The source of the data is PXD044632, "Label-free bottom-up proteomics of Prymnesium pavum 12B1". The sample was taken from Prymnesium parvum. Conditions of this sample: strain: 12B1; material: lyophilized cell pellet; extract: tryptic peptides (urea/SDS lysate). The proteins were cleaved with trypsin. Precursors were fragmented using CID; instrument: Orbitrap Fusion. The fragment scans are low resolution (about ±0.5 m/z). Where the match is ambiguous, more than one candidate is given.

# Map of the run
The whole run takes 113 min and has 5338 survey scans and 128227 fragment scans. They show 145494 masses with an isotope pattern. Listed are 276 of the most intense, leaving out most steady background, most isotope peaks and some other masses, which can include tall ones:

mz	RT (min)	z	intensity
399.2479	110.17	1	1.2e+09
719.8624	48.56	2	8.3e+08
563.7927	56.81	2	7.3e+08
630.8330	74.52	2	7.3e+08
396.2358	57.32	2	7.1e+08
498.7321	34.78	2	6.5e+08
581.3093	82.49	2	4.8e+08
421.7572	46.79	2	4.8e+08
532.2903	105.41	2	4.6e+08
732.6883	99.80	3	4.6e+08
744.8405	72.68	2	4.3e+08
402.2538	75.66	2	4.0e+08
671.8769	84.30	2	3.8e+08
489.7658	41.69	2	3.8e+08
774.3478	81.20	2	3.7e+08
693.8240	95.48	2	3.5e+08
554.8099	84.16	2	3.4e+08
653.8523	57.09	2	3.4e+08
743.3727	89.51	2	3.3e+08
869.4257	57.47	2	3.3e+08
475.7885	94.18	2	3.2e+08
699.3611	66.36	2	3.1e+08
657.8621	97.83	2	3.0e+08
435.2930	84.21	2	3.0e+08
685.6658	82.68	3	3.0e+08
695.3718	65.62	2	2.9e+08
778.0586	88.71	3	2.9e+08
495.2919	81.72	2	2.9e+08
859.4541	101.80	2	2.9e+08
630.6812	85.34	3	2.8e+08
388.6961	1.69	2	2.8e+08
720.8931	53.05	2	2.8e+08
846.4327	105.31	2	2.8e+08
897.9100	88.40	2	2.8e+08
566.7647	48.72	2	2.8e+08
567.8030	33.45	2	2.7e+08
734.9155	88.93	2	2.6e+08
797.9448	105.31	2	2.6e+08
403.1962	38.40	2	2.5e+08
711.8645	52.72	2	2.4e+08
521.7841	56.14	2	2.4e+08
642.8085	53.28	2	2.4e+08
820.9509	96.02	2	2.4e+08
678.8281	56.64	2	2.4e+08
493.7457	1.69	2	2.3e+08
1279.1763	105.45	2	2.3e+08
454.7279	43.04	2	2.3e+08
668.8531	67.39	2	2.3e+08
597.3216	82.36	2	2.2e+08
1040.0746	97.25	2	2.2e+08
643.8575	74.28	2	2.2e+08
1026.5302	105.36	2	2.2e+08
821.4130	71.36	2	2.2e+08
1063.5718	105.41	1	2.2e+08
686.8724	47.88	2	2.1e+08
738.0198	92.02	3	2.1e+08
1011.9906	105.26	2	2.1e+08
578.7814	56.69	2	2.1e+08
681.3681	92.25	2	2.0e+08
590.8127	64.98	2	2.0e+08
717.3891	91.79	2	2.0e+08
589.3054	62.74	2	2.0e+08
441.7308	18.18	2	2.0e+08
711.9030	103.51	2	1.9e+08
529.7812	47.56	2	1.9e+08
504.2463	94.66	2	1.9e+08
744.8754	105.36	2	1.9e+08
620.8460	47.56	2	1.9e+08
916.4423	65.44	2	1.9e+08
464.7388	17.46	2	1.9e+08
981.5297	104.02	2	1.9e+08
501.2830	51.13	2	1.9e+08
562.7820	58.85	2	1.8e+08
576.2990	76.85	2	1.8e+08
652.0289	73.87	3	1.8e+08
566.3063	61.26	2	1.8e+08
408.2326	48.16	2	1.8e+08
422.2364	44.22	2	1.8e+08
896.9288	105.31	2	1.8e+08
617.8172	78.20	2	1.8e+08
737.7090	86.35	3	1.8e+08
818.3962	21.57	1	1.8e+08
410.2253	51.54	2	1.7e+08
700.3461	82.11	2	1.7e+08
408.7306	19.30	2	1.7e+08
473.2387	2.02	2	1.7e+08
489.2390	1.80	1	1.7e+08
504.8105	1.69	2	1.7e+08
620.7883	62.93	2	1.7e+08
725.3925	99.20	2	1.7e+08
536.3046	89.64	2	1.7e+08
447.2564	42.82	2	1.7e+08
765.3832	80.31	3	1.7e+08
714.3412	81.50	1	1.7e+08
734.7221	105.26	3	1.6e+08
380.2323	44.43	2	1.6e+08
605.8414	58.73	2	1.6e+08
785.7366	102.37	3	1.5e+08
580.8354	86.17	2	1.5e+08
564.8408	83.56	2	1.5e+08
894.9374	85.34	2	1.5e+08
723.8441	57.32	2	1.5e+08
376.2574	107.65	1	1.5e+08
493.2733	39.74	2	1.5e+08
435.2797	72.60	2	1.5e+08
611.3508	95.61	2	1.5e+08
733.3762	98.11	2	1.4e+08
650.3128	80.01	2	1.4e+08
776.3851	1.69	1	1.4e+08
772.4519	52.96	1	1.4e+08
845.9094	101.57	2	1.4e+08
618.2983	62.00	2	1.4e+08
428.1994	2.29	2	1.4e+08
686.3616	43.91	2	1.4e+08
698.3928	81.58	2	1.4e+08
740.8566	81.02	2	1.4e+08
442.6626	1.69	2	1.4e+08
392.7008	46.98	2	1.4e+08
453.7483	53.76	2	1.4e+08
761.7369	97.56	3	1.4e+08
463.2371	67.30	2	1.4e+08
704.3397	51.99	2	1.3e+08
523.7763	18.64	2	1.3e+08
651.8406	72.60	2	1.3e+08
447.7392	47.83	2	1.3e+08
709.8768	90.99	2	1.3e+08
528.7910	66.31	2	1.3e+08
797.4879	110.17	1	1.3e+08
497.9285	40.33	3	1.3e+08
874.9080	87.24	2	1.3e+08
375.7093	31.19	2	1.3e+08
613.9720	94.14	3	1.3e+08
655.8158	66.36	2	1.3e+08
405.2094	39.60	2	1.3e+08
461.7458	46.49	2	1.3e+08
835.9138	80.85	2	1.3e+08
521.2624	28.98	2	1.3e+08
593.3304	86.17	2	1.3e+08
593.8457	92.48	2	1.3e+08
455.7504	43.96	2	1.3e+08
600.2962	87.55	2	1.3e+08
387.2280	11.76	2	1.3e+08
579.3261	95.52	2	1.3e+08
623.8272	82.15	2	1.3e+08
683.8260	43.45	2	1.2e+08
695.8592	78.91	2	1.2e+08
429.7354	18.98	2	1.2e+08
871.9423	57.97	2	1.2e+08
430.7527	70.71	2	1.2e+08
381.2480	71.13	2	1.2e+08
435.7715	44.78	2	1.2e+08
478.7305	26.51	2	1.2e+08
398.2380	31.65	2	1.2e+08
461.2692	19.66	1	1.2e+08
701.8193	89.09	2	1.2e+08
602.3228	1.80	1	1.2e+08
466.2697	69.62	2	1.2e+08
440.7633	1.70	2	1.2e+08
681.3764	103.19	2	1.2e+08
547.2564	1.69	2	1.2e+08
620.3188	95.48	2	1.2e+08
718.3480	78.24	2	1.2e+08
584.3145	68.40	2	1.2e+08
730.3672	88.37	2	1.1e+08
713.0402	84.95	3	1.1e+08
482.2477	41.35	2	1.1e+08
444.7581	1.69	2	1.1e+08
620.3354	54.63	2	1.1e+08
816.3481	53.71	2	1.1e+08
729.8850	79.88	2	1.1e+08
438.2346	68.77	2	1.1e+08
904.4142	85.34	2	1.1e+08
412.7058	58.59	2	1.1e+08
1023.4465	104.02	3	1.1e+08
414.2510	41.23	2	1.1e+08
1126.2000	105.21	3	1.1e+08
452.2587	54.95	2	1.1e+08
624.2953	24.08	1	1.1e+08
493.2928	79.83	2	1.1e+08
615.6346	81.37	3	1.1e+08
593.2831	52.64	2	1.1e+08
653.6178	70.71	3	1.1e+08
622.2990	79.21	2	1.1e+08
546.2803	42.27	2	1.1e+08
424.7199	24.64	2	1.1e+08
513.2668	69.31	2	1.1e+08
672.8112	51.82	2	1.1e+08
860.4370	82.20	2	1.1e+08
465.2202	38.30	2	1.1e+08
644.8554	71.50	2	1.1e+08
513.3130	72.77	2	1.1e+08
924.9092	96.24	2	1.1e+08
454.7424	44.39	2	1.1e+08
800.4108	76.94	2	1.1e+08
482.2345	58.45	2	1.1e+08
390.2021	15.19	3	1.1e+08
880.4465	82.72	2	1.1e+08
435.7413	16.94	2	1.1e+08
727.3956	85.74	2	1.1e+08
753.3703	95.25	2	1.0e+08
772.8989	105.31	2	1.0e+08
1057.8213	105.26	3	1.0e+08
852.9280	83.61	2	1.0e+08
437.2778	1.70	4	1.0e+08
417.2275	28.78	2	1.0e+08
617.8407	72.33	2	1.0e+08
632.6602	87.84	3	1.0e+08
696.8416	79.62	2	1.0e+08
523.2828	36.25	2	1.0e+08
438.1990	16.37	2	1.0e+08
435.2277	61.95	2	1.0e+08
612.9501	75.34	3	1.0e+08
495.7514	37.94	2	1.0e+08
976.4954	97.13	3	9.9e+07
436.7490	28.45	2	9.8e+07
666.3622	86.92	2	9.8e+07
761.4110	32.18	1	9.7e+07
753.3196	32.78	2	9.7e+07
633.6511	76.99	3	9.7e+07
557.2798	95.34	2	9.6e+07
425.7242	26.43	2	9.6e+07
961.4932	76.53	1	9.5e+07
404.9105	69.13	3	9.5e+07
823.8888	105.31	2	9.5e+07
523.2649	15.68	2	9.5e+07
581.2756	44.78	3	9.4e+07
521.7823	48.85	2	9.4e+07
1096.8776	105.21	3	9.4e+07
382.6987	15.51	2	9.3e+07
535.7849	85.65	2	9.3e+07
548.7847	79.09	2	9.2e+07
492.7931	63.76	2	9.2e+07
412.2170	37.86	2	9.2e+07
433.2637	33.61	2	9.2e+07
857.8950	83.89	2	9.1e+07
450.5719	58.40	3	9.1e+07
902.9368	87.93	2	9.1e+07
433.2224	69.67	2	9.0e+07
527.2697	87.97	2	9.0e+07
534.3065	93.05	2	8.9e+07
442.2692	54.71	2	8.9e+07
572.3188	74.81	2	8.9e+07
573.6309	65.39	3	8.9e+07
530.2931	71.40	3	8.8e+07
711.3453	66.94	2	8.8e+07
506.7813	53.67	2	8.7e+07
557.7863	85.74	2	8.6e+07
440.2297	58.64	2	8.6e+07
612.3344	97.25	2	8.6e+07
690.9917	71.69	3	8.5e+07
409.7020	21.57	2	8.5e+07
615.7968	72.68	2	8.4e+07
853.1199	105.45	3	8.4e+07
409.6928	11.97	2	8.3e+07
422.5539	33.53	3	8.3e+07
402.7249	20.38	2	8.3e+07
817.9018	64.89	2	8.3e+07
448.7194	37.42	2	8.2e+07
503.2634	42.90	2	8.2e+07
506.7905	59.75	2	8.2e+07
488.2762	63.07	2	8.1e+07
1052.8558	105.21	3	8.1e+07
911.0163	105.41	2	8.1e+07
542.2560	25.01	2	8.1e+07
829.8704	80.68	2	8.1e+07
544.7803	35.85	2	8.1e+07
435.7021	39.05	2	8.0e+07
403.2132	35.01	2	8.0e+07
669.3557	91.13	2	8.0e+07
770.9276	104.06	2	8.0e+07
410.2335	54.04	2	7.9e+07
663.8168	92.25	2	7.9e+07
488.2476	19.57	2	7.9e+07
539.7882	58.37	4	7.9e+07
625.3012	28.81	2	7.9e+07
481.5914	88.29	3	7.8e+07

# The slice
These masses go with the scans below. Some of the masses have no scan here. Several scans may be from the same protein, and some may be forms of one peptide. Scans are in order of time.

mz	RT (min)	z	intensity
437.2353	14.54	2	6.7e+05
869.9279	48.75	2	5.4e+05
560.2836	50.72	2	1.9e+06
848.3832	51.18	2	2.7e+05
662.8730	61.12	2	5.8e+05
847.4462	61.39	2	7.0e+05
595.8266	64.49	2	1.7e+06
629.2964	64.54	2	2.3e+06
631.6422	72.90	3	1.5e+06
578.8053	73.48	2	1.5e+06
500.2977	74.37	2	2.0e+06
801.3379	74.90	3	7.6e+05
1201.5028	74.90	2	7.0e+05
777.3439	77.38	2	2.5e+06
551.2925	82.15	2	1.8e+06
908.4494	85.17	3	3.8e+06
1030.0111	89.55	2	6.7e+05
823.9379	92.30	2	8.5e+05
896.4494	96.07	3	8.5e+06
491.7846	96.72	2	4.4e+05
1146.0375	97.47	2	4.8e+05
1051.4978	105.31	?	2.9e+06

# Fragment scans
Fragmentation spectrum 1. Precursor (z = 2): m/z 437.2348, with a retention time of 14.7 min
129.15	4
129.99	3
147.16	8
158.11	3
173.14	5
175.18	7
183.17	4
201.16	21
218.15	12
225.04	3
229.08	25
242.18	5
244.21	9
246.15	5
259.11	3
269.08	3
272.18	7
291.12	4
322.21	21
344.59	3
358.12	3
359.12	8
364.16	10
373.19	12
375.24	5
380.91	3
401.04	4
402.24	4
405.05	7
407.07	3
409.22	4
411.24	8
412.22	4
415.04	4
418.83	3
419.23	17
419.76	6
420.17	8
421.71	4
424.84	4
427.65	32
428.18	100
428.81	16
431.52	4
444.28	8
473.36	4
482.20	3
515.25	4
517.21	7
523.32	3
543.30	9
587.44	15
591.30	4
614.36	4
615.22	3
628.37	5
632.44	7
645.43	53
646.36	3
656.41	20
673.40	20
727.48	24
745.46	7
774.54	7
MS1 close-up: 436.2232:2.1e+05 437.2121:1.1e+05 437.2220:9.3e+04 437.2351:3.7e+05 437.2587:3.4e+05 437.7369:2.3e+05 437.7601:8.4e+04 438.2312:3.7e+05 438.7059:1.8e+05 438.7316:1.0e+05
Suggested sequence: VEGAAAEVK [99%]
Protein: Peptidylamidoglycolate lyase (AB1Y20_020739, A0AB34JYA8)
Identified fragments:
| m/z | ion |
|---|---|
| 147.16 | y1 |
| 246.15 | y2 |
| 375.24 | y3 |
| 645.43 | y7 |
| 774.54 | y8 |
| 229.08 | b2 |
| 727.48 | b8 |
| 129.15 | y1-H2O |
| 201.16 | a2 |
| 646.36 | y7+i |

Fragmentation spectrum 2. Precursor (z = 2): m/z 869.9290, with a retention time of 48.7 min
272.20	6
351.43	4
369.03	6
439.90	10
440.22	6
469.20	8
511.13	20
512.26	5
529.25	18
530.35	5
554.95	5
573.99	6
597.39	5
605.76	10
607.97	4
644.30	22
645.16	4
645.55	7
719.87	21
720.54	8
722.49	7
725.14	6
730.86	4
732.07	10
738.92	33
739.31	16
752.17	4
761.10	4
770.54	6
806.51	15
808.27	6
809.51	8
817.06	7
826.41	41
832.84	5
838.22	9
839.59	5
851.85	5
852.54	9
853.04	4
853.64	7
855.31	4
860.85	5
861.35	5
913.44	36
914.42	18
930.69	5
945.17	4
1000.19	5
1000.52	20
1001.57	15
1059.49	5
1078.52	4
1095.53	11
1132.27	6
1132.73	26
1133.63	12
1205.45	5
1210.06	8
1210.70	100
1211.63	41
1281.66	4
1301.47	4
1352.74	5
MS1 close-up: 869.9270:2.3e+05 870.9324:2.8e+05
Suggested sequence: EQEAAPLSPATPSSTPR [90%]
Protein: Uncharacterized protein (AB1Y20_019345, A0AB34JSF4)
Identified fragments:
| m/z | ion |
|---|---|
| 272.20 | y2 |
| 644.30 | y6 |
| 913.44 | y9 |
| 1000.52 | y10 |
| 1210.70 | y12 |
| 605.76 | y12²⁺ |
| 1281.66 | y13 |
| 1352.74 | y14 |
| 529.25 | b5 |
| 739.31 | b7 |
| 826.41 | b8 |
| 1095.53 | b11 |
| 440.22 | b4-H2O |
| 511.13 | b5-H2O |
| 809.51 | b8-NH3 |
| 1078.52 | b11-NH3 |
| 645.16 | y6+i |
| 914.42 | y9+i |
| 1001.57 | y10+i |
| 1211.63 | y12+i |

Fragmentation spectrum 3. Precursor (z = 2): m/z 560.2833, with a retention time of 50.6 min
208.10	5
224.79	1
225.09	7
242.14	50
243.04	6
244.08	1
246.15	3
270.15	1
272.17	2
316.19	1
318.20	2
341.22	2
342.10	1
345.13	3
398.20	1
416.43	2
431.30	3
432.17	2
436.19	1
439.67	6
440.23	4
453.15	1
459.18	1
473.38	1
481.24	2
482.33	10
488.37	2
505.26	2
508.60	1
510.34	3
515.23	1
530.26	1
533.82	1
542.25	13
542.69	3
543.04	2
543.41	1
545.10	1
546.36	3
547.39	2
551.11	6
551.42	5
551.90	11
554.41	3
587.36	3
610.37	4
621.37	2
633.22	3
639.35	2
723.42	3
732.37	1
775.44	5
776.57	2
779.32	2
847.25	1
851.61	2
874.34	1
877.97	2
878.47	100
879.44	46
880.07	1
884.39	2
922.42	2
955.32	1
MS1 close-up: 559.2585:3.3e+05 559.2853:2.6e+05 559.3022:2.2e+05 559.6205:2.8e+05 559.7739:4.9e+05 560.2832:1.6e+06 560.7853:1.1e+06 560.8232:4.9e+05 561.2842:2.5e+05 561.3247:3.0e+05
Suggested sequence: none found

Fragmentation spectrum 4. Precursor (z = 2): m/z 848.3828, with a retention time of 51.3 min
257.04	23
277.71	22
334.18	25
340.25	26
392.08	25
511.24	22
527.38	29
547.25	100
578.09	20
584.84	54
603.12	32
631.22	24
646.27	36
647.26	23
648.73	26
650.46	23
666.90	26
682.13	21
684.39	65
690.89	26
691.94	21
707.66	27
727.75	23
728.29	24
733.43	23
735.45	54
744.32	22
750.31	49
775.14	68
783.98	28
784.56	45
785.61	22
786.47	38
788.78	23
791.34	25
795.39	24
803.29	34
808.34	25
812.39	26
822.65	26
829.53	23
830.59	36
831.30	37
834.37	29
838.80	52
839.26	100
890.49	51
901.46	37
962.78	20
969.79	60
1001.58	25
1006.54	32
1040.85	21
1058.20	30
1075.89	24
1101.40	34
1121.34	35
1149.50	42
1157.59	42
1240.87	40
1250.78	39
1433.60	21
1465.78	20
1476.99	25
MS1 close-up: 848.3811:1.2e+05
Suggested sequence: YVAQDTGADLDPSSEK [55%]
Protein: S1 motif domain-containing protein (AB1Y20_022294, A0AB34JJ45), if the peptide is right
Identified fragments:
| m/z | ion |
|---|---|
| 547.25 | y5 |
| 775.14 | y7 |
| 890.49 | y8 |
| 682.13 | y13²⁺ |
| 1433.60 | y14 |
| 334.18 | b3 |
| 735.45 | b7 |
| 1149.50 | b11 |
| 650.46 | a6 |
| 839.26 | precursor-H2O²⁺ |

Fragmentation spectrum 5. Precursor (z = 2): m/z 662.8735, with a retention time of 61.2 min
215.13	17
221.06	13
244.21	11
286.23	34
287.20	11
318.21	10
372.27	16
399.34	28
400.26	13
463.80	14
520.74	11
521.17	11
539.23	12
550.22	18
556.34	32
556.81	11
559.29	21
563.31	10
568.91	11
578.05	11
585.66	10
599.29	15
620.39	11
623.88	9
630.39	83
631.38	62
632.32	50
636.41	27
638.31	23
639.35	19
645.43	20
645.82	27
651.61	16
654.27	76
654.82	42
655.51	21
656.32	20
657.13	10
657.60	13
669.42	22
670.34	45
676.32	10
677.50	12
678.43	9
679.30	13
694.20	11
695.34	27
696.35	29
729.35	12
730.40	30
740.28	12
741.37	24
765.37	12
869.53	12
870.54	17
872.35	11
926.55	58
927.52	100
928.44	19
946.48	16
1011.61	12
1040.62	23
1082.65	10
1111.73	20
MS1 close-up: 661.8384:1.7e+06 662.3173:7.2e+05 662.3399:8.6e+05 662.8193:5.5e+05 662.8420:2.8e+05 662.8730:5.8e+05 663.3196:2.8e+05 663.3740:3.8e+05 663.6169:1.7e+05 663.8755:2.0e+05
Suggested sequence: TIAIGEAPVTGAPK [99%]
Protein: Peptidylamidoglycolate lyase (AB1Y20_020739, A0AB34JYA8)
Identified fragments:
| m/z | ion |
|---|---|
| 244.21 | y2 |
| 372.27 | y4 |
| 669.42 | y7 |
| 869.53 | y9 |
| 926.55 | y10 |
| 463.80 | y10²⁺ |
| 215.13 | b2 |
| 286.23 | b3 |
| 399.34 | b4 |
| 638.31 | b7-H2O |
| 654.27 | precursor-H2O²⁺ |
| 654.82 | precursor-NH3²⁺ |

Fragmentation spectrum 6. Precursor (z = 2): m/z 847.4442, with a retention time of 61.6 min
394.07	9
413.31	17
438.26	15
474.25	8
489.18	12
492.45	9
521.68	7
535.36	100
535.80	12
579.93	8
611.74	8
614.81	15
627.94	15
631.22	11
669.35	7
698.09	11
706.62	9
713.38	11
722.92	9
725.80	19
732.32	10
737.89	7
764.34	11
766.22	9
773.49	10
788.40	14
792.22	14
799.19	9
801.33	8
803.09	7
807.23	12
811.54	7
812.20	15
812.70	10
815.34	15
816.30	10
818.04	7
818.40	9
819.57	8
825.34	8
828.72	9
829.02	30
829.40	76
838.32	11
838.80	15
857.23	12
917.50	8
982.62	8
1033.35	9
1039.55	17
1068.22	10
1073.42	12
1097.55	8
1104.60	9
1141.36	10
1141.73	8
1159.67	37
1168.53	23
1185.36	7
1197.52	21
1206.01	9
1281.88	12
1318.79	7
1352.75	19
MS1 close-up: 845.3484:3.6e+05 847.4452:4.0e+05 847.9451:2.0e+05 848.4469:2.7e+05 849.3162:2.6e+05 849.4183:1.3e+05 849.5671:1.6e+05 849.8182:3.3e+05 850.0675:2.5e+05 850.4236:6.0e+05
Suggested sequence: AQAAALEGSNFVPYKK [99%]
Protein: Methyltransferase FkbM domain-containing protein (AB1Y20_001800, A0AB34K8T5)
Identified fragments:
| m/z | ion |
|---|---|
| 438.26 | y3 |
| 535.36 | y4 |
| 982.62 | y8 |
| 1039.55 | y9 |
| 1168.53 | y10 |
| 1281.88 | y11 |
| 1352.75 | y12 |
| 812.20 | y15²⁺ |
| 413.31 | b5 |
| 1159.67 | b12 |
| 803.09 | y15-H2O²⁺ |
| 1141.73 | b12-H2O |
| 838.80 | precursor-H2O²⁺ |

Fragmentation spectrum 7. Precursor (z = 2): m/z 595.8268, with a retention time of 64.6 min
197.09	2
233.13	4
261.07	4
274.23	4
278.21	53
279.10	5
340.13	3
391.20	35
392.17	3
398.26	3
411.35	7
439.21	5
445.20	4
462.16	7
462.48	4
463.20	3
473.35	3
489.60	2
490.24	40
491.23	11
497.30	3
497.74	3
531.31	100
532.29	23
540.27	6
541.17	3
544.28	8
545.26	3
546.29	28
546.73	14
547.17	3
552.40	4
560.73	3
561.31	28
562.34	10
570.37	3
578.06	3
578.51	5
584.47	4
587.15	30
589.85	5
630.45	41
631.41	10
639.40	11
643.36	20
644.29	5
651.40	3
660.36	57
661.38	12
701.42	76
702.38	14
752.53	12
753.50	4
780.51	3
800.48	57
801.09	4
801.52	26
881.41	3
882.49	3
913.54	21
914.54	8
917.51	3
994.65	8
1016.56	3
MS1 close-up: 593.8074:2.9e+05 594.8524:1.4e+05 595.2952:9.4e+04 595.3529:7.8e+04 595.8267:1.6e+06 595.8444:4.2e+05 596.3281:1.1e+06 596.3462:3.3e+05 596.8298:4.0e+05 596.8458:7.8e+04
Suggested sequence: YNIVAVPTGTR [99%]
Protein: Phospholipid scramblase (AB1Y20_020854, A0AB34JYF3)
Identified fragments:
| m/z | ion |
|---|---|
| 531.31 | y5 |
| 630.45 | y6 |
| 701.42 | y7 |
| 800.48 | y8 |
| 913.54 | y9 |
| 278.21 | b2 |
| 391.20 | b3 |
| 490.24 | b4 |
| 561.31 | b5 |
| 660.36 | b6 |
| 1016.56 | b10 |
| 261.07 | b2-NH3 |
| 473.35 | b4-NH3 |
| 544.28 | b5-NH3 |
| 643.36 | b6-NH3 |
| 587.15 | precursor-H2O²⁺ |
| 392.17 | b3+i |
| 491.23 | b4+i |
| 532.29 | y5+i |
| 545.26 | b5-NH3+i |
| 562.34 | b5+i |
| 631.41 | y6+i |
| 644.29 | b6-NH3+i |
| 661.38 | b6+i |
| 702.38 | y7+i |
| 914.54 | y9+i |

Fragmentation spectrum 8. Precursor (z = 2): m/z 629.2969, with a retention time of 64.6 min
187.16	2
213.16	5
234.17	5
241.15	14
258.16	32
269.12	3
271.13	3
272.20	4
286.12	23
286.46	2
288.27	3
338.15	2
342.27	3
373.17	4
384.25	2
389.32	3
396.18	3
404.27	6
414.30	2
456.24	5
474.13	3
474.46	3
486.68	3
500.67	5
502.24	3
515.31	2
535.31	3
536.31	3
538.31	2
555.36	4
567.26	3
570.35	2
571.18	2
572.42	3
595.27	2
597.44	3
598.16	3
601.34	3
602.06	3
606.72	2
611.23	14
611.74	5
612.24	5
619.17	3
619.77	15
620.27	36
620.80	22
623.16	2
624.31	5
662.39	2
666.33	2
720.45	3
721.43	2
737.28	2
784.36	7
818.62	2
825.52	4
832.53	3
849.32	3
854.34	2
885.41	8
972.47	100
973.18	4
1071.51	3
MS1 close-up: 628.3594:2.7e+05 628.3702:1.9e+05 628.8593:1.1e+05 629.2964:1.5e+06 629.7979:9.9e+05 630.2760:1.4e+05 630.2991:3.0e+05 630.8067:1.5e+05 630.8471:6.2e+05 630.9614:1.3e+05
Suggested sequence: WVSTC[Carbamidomethyl]GYGLSK [99%]
Protein: Methyltransferase FkbM domain-containing protein (AB1Y20_001800, A0AB34K8T5)
Identified fragments:
| m/z | ion |
|---|---|
| 234.17 | y2 |
| 404.27 | y4 |
| 567.26 | y5 |
| 624.31 | y6 |
| 784.36 | y7 |
| 885.41 | y8 |
| 972.47 | y9 |
| 1071.51 | y10 |
| 286.12 | b2 |
| 373.17 | b3 |
| 854.34 | b7 |
| 456.24 | b4-H2O |
| 258.16 | a2 |
| 620.27 | precursor-H2O²⁺ |

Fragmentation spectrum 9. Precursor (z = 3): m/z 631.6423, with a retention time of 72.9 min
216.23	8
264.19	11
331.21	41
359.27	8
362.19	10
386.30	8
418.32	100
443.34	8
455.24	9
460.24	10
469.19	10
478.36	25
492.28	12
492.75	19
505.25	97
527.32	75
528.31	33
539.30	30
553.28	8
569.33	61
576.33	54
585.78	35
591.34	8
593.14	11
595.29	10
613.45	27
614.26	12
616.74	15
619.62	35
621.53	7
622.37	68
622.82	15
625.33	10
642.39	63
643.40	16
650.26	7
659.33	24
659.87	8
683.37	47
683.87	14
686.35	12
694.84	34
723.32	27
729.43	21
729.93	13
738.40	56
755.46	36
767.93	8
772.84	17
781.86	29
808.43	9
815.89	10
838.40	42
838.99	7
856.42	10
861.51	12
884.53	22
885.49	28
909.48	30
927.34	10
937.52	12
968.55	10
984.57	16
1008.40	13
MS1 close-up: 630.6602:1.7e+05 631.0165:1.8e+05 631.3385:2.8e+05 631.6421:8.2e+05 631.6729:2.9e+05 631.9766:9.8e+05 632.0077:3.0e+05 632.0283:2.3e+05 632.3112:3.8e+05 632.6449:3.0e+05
Suggested sequence: KLENGDIDVADFASSPSK [90%]
Protein: enoyl-[acyl-carrier-protein] reductase (AB1Y20_017248, A0AB34JLX0)
Identified fragments:
| m/z | ion |
|---|---|
| 331.21 | y3 |
| 418.32 | y4 |
| 505.25 | y5 |
| 576.33 | y6 |
| 723.32 | y7 |
| 362.19 | y7²⁺ |
| 838.40 | y8 |
| 909.48 | y9 |
| 455.24 | y9²⁺ |
| 1008.40 | y10 |
| 885.49 | b8 |
| 443.34 | b8²⁺ |
| 984.57 | b9 |
| 492.75 | b9²⁺ |
| 585.78 | b11²⁺ |
| 659.33 | b12²⁺ |
| 694.84 | b13²⁺ |
| 738.40 | b14²⁺ |
| 781.86 | b15²⁺ |
| 650.26 | b12-H2O²⁺ |
| 729.43 | b14-H2O²⁺ |
| 772.84 | b15-H2O²⁺ |

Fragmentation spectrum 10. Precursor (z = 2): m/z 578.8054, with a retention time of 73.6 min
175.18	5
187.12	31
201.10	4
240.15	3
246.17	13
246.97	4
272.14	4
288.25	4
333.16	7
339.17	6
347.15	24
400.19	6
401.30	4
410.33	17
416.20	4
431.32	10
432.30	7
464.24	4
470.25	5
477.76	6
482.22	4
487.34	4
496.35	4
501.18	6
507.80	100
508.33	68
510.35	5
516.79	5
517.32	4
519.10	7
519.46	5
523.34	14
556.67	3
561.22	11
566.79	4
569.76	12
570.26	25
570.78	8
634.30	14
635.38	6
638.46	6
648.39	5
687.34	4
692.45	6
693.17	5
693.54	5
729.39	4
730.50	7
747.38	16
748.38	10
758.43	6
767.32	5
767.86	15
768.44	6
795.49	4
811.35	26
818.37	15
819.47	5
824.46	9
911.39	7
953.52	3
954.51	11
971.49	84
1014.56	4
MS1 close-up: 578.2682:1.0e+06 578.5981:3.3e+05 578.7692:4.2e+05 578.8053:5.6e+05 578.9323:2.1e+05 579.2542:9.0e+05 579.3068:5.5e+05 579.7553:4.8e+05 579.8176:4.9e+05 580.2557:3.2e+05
Suggested sequence: AAPVAIDWSAR [99%]
Protein: Peptidase C1A papain C-terminal domain-containing protein (AB1Y20_001175, A0AB34KCT8)
Identified fragments:
| m/z | ion |
|---|---|
| 175.18 | y1 |
| 246.17 | y2 |
| 333.16 | y3 |
| 634.30 | y5 |
| 747.38 | y6 |
| 818.37 | y7 |
| 1014.56 | y9 |
| 507.80 | y9²⁺ |
| 240.15 | b3 |
| 339.17 | b4 |
| 410.33 | b5 |
| 523.34 | b6 |
| 638.46 | b7 |
| 824.46 | b8 |
| 911.39 | b9 |
| 501.18 | y4-H2O |
| 729.39 | y6-H2O |
| 954.51 | a10 |
| 569.76 | precursor-H2O²⁺ |
| 635.38 | y5+i |
| 748.38 | y6+i |
| 819.47 | y7+i |

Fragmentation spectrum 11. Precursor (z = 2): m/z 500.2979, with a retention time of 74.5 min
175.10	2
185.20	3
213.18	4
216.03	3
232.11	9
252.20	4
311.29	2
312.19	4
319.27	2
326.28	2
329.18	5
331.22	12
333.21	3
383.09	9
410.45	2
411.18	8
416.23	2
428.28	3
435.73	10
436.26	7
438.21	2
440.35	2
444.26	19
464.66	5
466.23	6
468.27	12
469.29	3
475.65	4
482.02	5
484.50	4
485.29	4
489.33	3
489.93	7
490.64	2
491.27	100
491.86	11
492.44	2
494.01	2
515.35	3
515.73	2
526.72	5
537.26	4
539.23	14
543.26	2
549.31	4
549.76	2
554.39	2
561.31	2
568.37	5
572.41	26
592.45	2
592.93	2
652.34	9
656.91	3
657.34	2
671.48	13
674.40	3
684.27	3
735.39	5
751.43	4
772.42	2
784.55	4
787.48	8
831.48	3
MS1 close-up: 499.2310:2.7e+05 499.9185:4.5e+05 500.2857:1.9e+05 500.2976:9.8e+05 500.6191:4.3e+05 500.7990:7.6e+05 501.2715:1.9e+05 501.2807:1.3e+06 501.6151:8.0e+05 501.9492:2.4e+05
Suggested sequence: QSIVGAIVGR [99%]
Protein: enoyl-[acyl-carrier-protein] reductase (AB1Y20_017248, A0AB34JLX0)
Identified fragments:
| m/z | ion |
|---|---|
| 175.10 | y1 |
| 232.11 | y2 |
| 331.22 | y3 |
| 444.26 | y4 |
| 515.35 | y5 |
| 572.41 | y6 |
| 671.48 | y7 |
| 784.55 | y8 |
| 216.03 | b2 |
| 329.18 | b3 |
| 428.28 | b4 |
| 485.29 | b5 |
| 554.39 | y6-H2O |
| 312.19 | b3-NH3 |
| 411.18 | b4-NH3 |
| 468.27 | b5-NH3 |
| 539.23 | b6-NH3 |
| 652.34 | b7-NH3 |
| 751.43 | b8-NH3 |
| 491.27 | precursor-H2O²⁺ |
| 469.29 | b5-NH3+i |

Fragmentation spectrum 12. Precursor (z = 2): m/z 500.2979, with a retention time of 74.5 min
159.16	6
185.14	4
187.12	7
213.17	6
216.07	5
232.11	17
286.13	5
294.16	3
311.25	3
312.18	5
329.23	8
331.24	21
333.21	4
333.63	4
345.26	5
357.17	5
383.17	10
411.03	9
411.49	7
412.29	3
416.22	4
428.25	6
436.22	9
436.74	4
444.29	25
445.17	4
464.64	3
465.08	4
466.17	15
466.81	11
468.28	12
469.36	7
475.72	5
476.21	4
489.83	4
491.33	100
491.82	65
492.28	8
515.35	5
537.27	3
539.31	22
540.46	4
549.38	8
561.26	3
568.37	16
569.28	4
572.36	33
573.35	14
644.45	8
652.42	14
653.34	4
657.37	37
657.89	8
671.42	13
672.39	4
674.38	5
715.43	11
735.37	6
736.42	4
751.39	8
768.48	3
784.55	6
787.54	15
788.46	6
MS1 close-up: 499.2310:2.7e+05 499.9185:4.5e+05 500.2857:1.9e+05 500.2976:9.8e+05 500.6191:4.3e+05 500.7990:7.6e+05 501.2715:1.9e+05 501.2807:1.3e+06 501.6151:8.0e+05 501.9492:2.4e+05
The same precursor as scan 11 and at about the same time. The peaks in common include scan 11's b4, y2, y3, y4, y5, y6, y7 and y8.
Suggested sequence: QSIVGAIVGR [99%]
Protein: enoyl-[acyl-carrier-protein] reductase (AB1Y20_017248, A0AB34JLX0)
Identified fragments:
| m/z | ion |
|---|---|
| 232.11 | y2 |
| 331.24 | y3 |
| 444.29 | y4 |
| 515.35 | y5 |
| 572.36 | y6 |
| 671.42 | y7 |
| 784.55 | y8 |
| 436.22 | y9²⁺ |
| 216.07 | b2 |
| 329.23 | b3 |
| 428.25 | b4 |
| 768.48 | b8 |
| 311.25 | b3-H2O |
| 312.18 | b3-NH3 |
| 468.28 | b5-NH3 |
| 539.31 | b6-NH3 |
| 652.42 | b7-NH3 |
| 751.39 | b8-NH3 |
| 491.33 | precursor-H2O²⁺ |
| 445.17 | y4+i |
| 540.46 | b6-NH3+i |
| 573.35 | y6+i |
| 653.34 | b7-NH3+i |
| 672.39 | y7+i |

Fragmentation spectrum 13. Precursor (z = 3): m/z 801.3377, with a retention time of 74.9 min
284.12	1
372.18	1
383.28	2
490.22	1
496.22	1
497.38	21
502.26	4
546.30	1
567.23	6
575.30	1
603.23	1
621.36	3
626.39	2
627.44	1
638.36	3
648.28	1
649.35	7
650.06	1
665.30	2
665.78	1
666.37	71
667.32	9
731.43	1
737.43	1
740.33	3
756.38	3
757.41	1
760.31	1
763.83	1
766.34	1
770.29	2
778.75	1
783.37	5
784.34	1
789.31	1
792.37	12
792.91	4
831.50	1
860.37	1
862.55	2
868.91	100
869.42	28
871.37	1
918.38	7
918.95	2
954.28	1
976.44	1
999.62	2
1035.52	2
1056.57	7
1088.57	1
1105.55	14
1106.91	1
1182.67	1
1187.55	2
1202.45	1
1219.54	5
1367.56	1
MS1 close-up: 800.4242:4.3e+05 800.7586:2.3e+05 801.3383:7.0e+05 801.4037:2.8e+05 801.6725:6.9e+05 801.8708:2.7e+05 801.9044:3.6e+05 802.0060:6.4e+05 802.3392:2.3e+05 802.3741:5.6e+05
Suggested sequence: GFQYAVPQC[Carbamidomethyl]SQGDC[Carbamidomethyl]SNLDEAR [90%]
Protein: Peptidase C1A papain C-terminal domain-containing protein (AB1Y20_001175, A0AB34KCT8)
Identified fragments:
| m/z | ion |
|---|---|
| 756.38 | y13²⁺ |
| 868.91 | y15²⁺ |
| 918.38 | y16²⁺ |
| 1035.52 | y18²⁺ |
| 567.23 | b5 |
| 666.37 | b6 |
| 649.35 | b6-NH3 |
| 1105.55 | b20-H2O²⁺ |
| 638.36 | a6 |
| 667.32 | b6+i |

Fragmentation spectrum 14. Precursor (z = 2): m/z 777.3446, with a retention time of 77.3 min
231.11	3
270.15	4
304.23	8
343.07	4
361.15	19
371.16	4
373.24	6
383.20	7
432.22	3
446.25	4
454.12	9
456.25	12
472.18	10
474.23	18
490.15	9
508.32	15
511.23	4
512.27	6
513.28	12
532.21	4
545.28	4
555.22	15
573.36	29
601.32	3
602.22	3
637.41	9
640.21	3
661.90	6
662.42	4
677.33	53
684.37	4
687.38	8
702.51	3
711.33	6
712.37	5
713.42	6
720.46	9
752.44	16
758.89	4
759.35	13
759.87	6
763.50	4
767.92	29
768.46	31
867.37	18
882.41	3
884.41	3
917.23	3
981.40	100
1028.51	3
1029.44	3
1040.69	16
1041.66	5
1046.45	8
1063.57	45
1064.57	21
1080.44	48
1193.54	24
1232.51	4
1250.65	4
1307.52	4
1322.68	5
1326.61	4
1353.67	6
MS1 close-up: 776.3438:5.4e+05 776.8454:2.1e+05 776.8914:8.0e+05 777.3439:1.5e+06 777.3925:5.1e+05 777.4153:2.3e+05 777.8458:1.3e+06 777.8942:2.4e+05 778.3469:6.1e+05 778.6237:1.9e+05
Suggested sequence: SIC[Carbamidomethyl]LVNDDEGFER [99%]
Protein: enoyl-[acyl-carrier-protein] reductase (AB1Y20_017248, A0AB34JLX0)
Identified fragments:
| m/z | ion |
|---|---|
| 304.23 | y2 |
| 508.32 | y4 |
| 637.41 | y5 |
| 752.44 | y6 |
| 867.37 | y7 |
| 981.40 | y8 |
| 1080.44 | y9 |
| 1193.54 | y10 |
| 1353.67 | y11 |
| 677.33 | y11²⁺ |
| 361.15 | b3 |
| 474.23 | b4 |
| 573.36 | b5 |
| 687.38 | b6 |
| 1046.45 | b9 |
| 1250.65 | b11 |
| 343.07 | b3-H2O |
| 456.25 | b4-H2O |
| 555.22 | b5-H2O |
| 1028.51 | b9-H2O |
| 1232.51 | b11-H2O |
| 446.25 | a4 |
| 545.28 | a5 |
| 768.46 | precursor-H2O²⁺ |

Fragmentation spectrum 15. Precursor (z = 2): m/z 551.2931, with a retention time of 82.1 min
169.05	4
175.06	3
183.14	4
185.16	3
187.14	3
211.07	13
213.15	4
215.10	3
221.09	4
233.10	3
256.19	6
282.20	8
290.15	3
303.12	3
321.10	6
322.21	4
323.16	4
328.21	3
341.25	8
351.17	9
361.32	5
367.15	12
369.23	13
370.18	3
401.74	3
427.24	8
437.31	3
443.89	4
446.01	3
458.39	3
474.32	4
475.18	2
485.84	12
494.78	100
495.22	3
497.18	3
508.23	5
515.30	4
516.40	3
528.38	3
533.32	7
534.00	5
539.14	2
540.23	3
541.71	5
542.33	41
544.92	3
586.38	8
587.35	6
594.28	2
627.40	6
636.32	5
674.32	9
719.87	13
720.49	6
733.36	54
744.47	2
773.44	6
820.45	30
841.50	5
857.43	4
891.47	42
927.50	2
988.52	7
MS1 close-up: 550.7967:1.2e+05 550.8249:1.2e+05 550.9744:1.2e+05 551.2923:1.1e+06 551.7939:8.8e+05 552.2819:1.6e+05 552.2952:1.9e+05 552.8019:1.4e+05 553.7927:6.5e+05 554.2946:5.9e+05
Suggested sequence: LPASPQWFR [99%]
Protein: Methyltransferase FkbM domain-containing protein (AB1Y20_001800, A0AB34K8T5)
Identified fragments:
| m/z | ion |
|---|---|
| 175.06 | y1 |
| 322.21 | y2 |
| 508.23 | y3 |
| 636.32 | y4 |
| 733.36 | y5 |
| 367.15 | y5²⁺ |
| 820.45 | y6 |
| 891.47 | y7 |
| 988.52 | y8 |
| 494.78 | y8²⁺ |
| 211.07 | b2 |
| 282.20 | b3 |
| 369.23 | b4 |
| 594.28 | b6 |
| 927.50 | b8 |
| 485.84 | y8-H2O²⁺ |
| 351.17 | b4-H2O |
| 183.14 | a2 |
| 341.25 | a4 |
| 542.33 | precursor-H2O²⁺ |
| 370.18 | b4+i |

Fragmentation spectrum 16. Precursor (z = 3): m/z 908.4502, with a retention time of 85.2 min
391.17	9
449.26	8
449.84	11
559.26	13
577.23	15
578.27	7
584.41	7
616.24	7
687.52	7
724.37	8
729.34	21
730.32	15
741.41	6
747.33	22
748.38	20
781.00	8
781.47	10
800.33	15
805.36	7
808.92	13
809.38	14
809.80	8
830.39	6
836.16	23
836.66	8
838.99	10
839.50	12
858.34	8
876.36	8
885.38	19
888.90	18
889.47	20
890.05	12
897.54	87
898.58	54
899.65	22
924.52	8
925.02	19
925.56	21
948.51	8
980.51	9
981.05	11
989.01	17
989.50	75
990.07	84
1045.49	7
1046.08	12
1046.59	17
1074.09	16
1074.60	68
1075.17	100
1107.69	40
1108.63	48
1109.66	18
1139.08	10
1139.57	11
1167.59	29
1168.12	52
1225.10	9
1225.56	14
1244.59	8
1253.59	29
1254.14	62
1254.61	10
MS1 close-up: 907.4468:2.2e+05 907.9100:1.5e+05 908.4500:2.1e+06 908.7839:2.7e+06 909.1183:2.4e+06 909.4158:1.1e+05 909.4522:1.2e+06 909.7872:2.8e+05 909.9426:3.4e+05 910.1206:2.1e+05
Suggested sequence: AFGDGEGIEATDSTHQPLPPLTATAVK [99%]
Protein: enoyl-[acyl-carrier-protein] reductase (AB1Y20_017248, A0AB34JLX0)
Identified fragments:
| m/z | ion |
|---|---|
| 897.54 | y9 |
| 449.26 | y9²⁺ |
| 1107.69 | y11 |
| 781.00 | y15²⁺ |
| 889.47 | y17²⁺ |
| 924.52 | y18²⁺ |
| 989.50 | y19²⁺ |
| 1045.49 | y20²⁺ |
| 1074.09 | y21²⁺ |
| 1139.08 | y22²⁺ |
| 1167.59 | y23²⁺ |
| 1225.10 | y24²⁺ |
| 1253.59 | y25²⁺ |
| 391.17 | b4 |
| 577.23 | b6 |
| 747.33 | b8 |
| 876.36 | b9 |
| 808.92 | b16²⁺ |
| 559.26 | b6-H2O |
| 616.24 | b7-H2O |
| 729.34 | b8-H2O |
| 858.34 | b9-H2O |
| 578.27 | b6+i |
| 898.58 | y9+i |

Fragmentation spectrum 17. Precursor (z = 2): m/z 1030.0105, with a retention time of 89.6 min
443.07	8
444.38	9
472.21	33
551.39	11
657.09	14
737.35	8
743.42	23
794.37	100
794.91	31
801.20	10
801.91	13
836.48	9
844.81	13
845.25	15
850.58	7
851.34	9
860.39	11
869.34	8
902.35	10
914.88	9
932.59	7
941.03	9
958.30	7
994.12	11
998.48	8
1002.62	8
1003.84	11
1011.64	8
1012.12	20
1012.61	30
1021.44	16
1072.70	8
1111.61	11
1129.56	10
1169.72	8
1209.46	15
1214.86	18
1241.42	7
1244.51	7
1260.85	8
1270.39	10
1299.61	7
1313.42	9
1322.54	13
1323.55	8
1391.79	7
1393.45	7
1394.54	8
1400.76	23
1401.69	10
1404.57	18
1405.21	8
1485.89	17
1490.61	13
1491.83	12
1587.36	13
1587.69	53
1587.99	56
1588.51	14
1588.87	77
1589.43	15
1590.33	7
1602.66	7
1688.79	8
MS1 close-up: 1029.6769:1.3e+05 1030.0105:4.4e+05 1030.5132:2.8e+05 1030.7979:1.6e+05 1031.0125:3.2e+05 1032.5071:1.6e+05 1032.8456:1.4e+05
Suggested sequence: VTGTLPPALSTEELVDC[Carbamidomethyl]EK [90%]
Protein: Peptidase C1A papain C-terminal domain-containing protein (AB1Y20_001175, A0AB34KCT8)
Identified fragments:
| m/z | ion |
|---|---|
| 1209.46 | y10 |
| 1322.54 | y11 |
| 1393.45 | y12 |
| 1490.61 | y13 |
| 1587.69 | y14 |
| 794.37 | y14²⁺ |
| 851.34 | y15²⁺ |
| 472.21 | b5 |
| 737.35 | b8 |
| 850.58 | b9 |
| 1391.79 | b14-H2O |
| 1323.55 | y11+i |

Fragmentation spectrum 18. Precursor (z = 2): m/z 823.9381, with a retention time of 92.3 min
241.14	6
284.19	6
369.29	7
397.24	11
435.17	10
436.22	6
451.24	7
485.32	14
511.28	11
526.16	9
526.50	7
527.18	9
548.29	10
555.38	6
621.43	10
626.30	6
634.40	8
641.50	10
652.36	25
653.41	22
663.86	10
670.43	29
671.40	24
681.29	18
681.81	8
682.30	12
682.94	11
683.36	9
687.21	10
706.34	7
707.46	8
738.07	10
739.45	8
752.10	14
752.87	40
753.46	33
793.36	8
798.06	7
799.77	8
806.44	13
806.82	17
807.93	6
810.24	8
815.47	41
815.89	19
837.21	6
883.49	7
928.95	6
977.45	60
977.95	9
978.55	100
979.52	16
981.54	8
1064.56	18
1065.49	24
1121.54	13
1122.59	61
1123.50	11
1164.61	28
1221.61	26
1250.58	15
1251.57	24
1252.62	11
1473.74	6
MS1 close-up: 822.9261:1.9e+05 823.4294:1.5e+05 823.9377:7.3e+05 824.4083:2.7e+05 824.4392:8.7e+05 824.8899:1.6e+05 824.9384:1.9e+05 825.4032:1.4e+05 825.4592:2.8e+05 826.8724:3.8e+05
Suggested sequence: GLLLEGSPSSSALM[Oxidation]LR [99%]
Protein: Methyltransferase FkbM domain-containing protein (AB1Y20_001800, A0AB34K8T5)
Identified fragments:
| m/z | ion |
|---|---|
| 435.17 | y3 |
| 548.29 | y4 |
| 706.34 | y6 |
| 793.36 | y7 |
| 977.45 | y9 |
| 1064.56 | y10 |
| 1121.54 | y11 |
| 1250.58 | y12 |
| 626.30 | y12²⁺ |
| 284.19 | b3 |
| 397.24 | b4 |
| 526.16 | b5 |
| 670.43 | b7 |
| 652.36 | b7-H2O |
| 369.29 | a4 |
| 555.38 | a6 |
| 739.45 | a8 |
| 815.89 | precursor-NH3²⁺ |

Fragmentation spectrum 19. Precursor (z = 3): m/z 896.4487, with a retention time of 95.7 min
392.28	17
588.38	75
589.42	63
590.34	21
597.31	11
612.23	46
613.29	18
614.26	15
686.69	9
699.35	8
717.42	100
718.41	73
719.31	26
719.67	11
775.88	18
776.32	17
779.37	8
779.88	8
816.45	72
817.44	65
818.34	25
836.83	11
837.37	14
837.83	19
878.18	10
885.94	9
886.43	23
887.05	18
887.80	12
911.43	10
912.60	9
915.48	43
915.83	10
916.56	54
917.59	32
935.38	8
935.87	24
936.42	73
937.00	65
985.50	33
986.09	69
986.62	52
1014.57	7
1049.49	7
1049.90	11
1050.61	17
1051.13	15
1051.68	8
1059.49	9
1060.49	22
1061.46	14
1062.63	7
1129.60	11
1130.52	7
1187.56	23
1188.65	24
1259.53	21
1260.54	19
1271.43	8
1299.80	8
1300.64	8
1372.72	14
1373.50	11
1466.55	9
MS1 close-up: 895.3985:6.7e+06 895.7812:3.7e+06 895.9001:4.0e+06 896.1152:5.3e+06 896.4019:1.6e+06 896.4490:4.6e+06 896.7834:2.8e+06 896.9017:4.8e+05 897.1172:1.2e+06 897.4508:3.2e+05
Suggested sequence: AVEAEAKAM[Oxidation]AAAEARALEALEAEEVK [90%]
Protein: Uncharacterized protein (AB1Y20_019345, A0AB34JSF4)
Identified fragments:
| m/z | ion |
|---|---|
| 886.43 | y17²⁺ |
| 699.35 | b7 |
| 1059.49 | b11 |
| 936.42 | b19²⁺ |
| 1271.43 | b25²⁺ |
| 1299.80 | y25-H2O²⁺ |
| 1259.53 | b13 or y24²⁺ |

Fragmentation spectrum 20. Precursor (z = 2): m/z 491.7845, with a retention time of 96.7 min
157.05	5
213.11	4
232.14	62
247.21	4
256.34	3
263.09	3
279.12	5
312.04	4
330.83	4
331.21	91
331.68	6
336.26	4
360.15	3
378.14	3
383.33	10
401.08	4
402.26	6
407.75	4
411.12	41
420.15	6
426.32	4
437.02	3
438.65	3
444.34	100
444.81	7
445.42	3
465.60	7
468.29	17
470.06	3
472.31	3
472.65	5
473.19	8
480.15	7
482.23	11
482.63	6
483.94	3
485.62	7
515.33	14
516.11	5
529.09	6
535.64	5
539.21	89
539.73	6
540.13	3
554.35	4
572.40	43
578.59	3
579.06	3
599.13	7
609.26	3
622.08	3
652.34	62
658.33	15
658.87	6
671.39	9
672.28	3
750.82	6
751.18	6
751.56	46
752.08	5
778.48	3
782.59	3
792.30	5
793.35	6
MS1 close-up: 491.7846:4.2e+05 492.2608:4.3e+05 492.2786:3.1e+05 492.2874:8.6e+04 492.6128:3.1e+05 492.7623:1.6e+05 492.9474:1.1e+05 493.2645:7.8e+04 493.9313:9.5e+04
Against scan 11, this peptide measures about 17.03 Da lighter. Shared peaks include scan 11's y2, y3, y4, y5, y6 and y7. Moved by the same mass: scan 11's b4 to 411.12, b5 to 468.29.
Suggested sequence: [Gln->pyro-Glu]-QSIVGAIVGR [99%]
Protein: enoyl-[acyl-carrier-protein] reductase (AB1Y20_017248, A0AB34JLX0)
Identified fragments:
| m/z | ion |
|---|---|
| 232.14 | y2 |
| 331.21 | y3 |
| 444.34 | y4 |
| 515.33 | y5 |
| 572.40 | y6 |
| 671.39 | y7 |
| 411.12 | b4 |
| 468.29 | b5 |
| 539.21 | b6 |
| 652.34 | b7 |
| 751.56 | b8 |
| 426.32 | y4-H2O |
| 383.33 | a4 |
| 672.28 | y7+i |

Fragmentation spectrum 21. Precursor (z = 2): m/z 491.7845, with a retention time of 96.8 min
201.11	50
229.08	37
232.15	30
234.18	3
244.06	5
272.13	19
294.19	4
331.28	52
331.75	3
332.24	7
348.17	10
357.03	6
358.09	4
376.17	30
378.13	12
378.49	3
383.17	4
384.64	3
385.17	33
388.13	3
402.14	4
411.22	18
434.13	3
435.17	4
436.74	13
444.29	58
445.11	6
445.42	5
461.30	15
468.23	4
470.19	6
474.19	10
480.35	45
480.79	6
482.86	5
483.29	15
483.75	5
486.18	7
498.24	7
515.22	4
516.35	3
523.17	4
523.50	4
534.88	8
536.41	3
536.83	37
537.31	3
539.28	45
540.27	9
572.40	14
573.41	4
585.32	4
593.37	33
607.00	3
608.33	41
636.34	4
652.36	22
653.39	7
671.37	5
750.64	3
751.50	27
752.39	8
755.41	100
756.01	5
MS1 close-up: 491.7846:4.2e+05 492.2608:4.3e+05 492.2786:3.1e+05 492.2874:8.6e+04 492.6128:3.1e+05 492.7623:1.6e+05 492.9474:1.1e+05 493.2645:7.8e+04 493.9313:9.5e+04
Same precursor as scan 20 and at about the same time. The peaks in common include that scan's b6, b7, b8, y2, y3, y4, y6 and y7.
Suggested sequence: [Gln->pyro-Glu]-QSIVGAIVGR [99%]
Protein: enoyl-[acyl-carrier-protein] reductase (AB1Y20_017248, A0AB34JLX0)
Identified fragments:
| m/z | ion |
|---|---|
| 232.15 | y2 |
| 331.28 | y3 |
| 444.29 | y4 |
| 572.40 | y6 |
| 671.37 | y7 |
| 436.74 | y9²⁺ |
| 411.22 | b4 |
| 468.23 | b5 |
| 539.28 | b6 |
| 652.36 | b7 |
| 751.50 | b8 |
| 294.19 | b3-H2O |
| 383.17 | a4 |
| 445.11 | y4+i |
| 540.27 | b6+i |
| 573.41 | y6+i |
| 752.39 | b8+i |

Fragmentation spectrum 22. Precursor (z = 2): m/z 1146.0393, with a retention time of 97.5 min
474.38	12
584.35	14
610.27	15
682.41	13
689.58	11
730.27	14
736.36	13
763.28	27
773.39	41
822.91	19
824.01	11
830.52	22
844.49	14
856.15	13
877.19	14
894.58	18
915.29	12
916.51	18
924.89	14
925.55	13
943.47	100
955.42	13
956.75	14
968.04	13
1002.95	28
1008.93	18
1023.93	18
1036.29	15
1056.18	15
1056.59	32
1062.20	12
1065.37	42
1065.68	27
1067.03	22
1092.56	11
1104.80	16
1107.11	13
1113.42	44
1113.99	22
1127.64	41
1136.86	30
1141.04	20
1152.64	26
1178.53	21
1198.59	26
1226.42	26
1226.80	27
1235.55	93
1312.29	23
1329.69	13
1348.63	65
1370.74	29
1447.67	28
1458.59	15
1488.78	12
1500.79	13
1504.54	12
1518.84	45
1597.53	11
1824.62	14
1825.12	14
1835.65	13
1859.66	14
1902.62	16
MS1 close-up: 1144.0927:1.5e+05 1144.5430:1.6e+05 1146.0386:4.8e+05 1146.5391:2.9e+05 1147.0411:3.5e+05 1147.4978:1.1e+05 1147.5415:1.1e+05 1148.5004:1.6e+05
Suggested sequence: [Acetyl]-SDLDHYAVLGISTNASTDDVR [99%]
Protein: enoyl-[acyl-carrier-protein] reductase (AB1Y20_017248, A0AB34JLX0)
Identified fragments:
| m/z | ion |
|---|---|
| 763.28 | y7 |
| 877.19 | y8 |
| 1065.37 | y10 |
| 1178.53 | y11 |
| 1235.55 | y12 |
| 1348.63 | y13 |
| 1447.67 | y14 |
| 1518.84 | y15 |
| 1023.93 | y19²⁺ |
| 610.27 | b5 |
| 773.39 | b6 |
| 844.49 | b7 |
| 943.47 | b8 |
| 1056.59 | b9 |
| 1113.42 | b10 |
| 1226.42 | b11 |
| 894.58 | b17²⁺ |
| 925.55 | b8-H2O |
| 915.29 | a8 |
| 1198.59 | a11 |
| 1500.79 | y15-H2O or a14 |
| 1136.86 | precursor-H2O²⁺ |

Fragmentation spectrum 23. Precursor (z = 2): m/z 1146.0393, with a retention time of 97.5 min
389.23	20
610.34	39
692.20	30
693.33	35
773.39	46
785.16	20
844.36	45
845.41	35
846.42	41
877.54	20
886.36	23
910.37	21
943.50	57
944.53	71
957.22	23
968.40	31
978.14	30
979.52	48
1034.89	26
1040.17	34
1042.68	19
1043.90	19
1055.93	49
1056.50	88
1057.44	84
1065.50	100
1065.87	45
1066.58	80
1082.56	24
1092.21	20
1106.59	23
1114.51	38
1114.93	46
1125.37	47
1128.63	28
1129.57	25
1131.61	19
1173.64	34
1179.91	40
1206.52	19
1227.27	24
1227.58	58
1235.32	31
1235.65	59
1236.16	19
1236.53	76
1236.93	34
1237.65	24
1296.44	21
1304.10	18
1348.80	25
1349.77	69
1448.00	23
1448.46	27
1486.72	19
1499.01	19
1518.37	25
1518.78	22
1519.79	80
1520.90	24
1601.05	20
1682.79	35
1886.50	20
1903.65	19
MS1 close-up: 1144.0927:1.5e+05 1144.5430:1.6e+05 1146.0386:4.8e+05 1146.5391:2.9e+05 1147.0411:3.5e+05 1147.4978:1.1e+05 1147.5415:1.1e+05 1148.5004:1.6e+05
Same precursor as scan 22 and at about the same time. Recurring here: scan 22's b7, b8, b9, y8, y10, y12, y13 and y15.
Suggested sequence: [Acetyl]-SDLDHYAVLGISTNASTDDVR [99%]
Protein: enoyl-[acyl-carrier-protein] reductase (AB1Y20_017248, A0AB34JLX0)
Identified fragments:
| m/z | ion |
|---|---|
| 389.23 | y3 |
| 877.54 | y8 |
| 1065.50 | y10 |
| 1235.65 | y12 |
| 1348.80 | y13 |
| 1518.78 | y15 |
| 610.34 | b5 |
| 773.39 | b6 |
| 844.36 | b7 |
| 943.50 | b8 |
| 1056.50 | b9 |

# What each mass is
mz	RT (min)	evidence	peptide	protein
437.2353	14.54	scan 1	VEGAAAEVK	Peptidylamidoglycolate lyase (A0AB34JYA8)
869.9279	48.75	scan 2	EQEAAPLSPATPSSTPR	Uncharacterized protein (A0AB34JSF4)
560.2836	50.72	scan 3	not assigned	-
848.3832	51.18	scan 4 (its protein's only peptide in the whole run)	YVAQDTGADLDPSSEK (uncertain)	S1 motif domain-containing protein (A0AB34JJ45), if the peptide is right (rests on one peptide)
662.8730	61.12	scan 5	TIAIGEAPVTGAPK	Peptidylamidoglycolate lyase (A0AB34JYA8)
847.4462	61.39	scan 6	AQAAALEGSNFVPYKK	Methyltransferase FkbM domain-containing protein (A0AB34K8T5)
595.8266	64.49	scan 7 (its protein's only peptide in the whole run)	YNIVAVPTGTR	Phospholipid scramblase (A0AB34JYF3) (rests on one peptide)
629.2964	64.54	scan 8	WVSTC[Carbamidomethyl]GYGLSK	Methyltransferase FkbM domain-containing protein (A0AB34K8T5)
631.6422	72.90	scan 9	KLENGDIDVADFASSPSK	enoyl-[acyl-carrier-protein] reductase (A0AB34JLX0)
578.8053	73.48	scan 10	AAPVAIDWSAR	Peptidase C1A papain C-terminal domain-containing protein (A0AB34KCT8)
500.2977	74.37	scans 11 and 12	QSIVGAIVGR	enoyl-[acyl-carrier-protein] reductase (A0AB34JLX0)
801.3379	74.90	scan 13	GFQYAVPQC[Carbamidomethyl]SQGDC[Carbamidomethyl]SNLDEAR	Peptidase C1A papain C-terminal domain-containing protein (A0AB34KCT8)
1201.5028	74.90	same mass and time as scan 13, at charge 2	GFQYAVPQC[Carbamidomethyl]SQGDC[Carbamidomethyl]SNLDEAR	Peptidase C1A papain C-terminal domain-containing protein (A0AB34KCT8)
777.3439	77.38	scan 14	SIC[Carbamidomethyl]LVNDDEGFER	enoyl-[acyl-carrier-protein] reductase (A0AB34JLX0)
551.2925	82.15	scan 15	LPASPQWFR	Methyltransferase FkbM domain-containing protein (A0AB34K8T5)
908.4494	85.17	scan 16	AFGDGEGIEATDSTHQPLPPLTATAVK	enoyl-[acyl-carrier-protein] reductase (A0AB34JLX0)
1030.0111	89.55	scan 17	VTGTLPPALSTEELVDC[Carbamidomethyl]EK	Peptidase C1A papain C-terminal domain-containing protein (A0AB34KCT8)
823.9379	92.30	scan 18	GLLLEGSPSSSALM[Oxidation]LR	Methyltransferase FkbM domain-containing protein (A0AB34K8T5)
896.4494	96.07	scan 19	AVEAEAKAM[Oxidation]AAAEARALEALEAEEVK	Uncharacterized protein (A0AB34JSF4)
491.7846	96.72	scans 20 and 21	[Gln->pyro-Glu]-QSIVGAIVGR	enoyl-[acyl-carrier-protein] reductase (A0AB34JLX0)
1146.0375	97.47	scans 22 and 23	[Acetyl]-SDLDHYAVLGISTNASTDDVR	enoyl-[acyl-carrier-protein] reductase (A0AB34JLX0)
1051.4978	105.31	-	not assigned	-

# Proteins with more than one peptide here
- Scans 1 and 5: 2 peptides of Peptidylamidoglycolate lyase (AB1Y20_020739, A0AB34JYA8). These scans cover residues 145-153 and 506-519 of its 567 residues.
- Scans 2 and 19: 2 peptides of Uncharacterized protein (AB1Y20_019345, A0AB34JSF4). These scans cover residues 356-381 and 386-402 of its 571 residues.
- Scans 6, 8, 15 and 18: 4 peptides of Methyltransferase FkbM domain-containing protein (AB1Y20_001800, A0AB34K8T5). These scans cover residues 107-122, 255-263 and 310-336 of its 338 residues.
- Scans 9, 11, 12, 14, 16, 20, 21, 22 and 23: 5 peptides of enoyl-[acyl-carrier-protein] reductase (AB1Y20_017248, A0AB34JLX0). These scans cover residues 2-22, 164-190, 399-411, 586-603 and 677-686 of its 687 residues.
- Scans 10, 13 and 17: 3 peptides of Peptidase C1A papain C-terminal domain-containing protein (AB1Y20_001175, A0AB34KCT8). These scans cover residues 46-56, 87-105 and 158-178 of its 288 residues.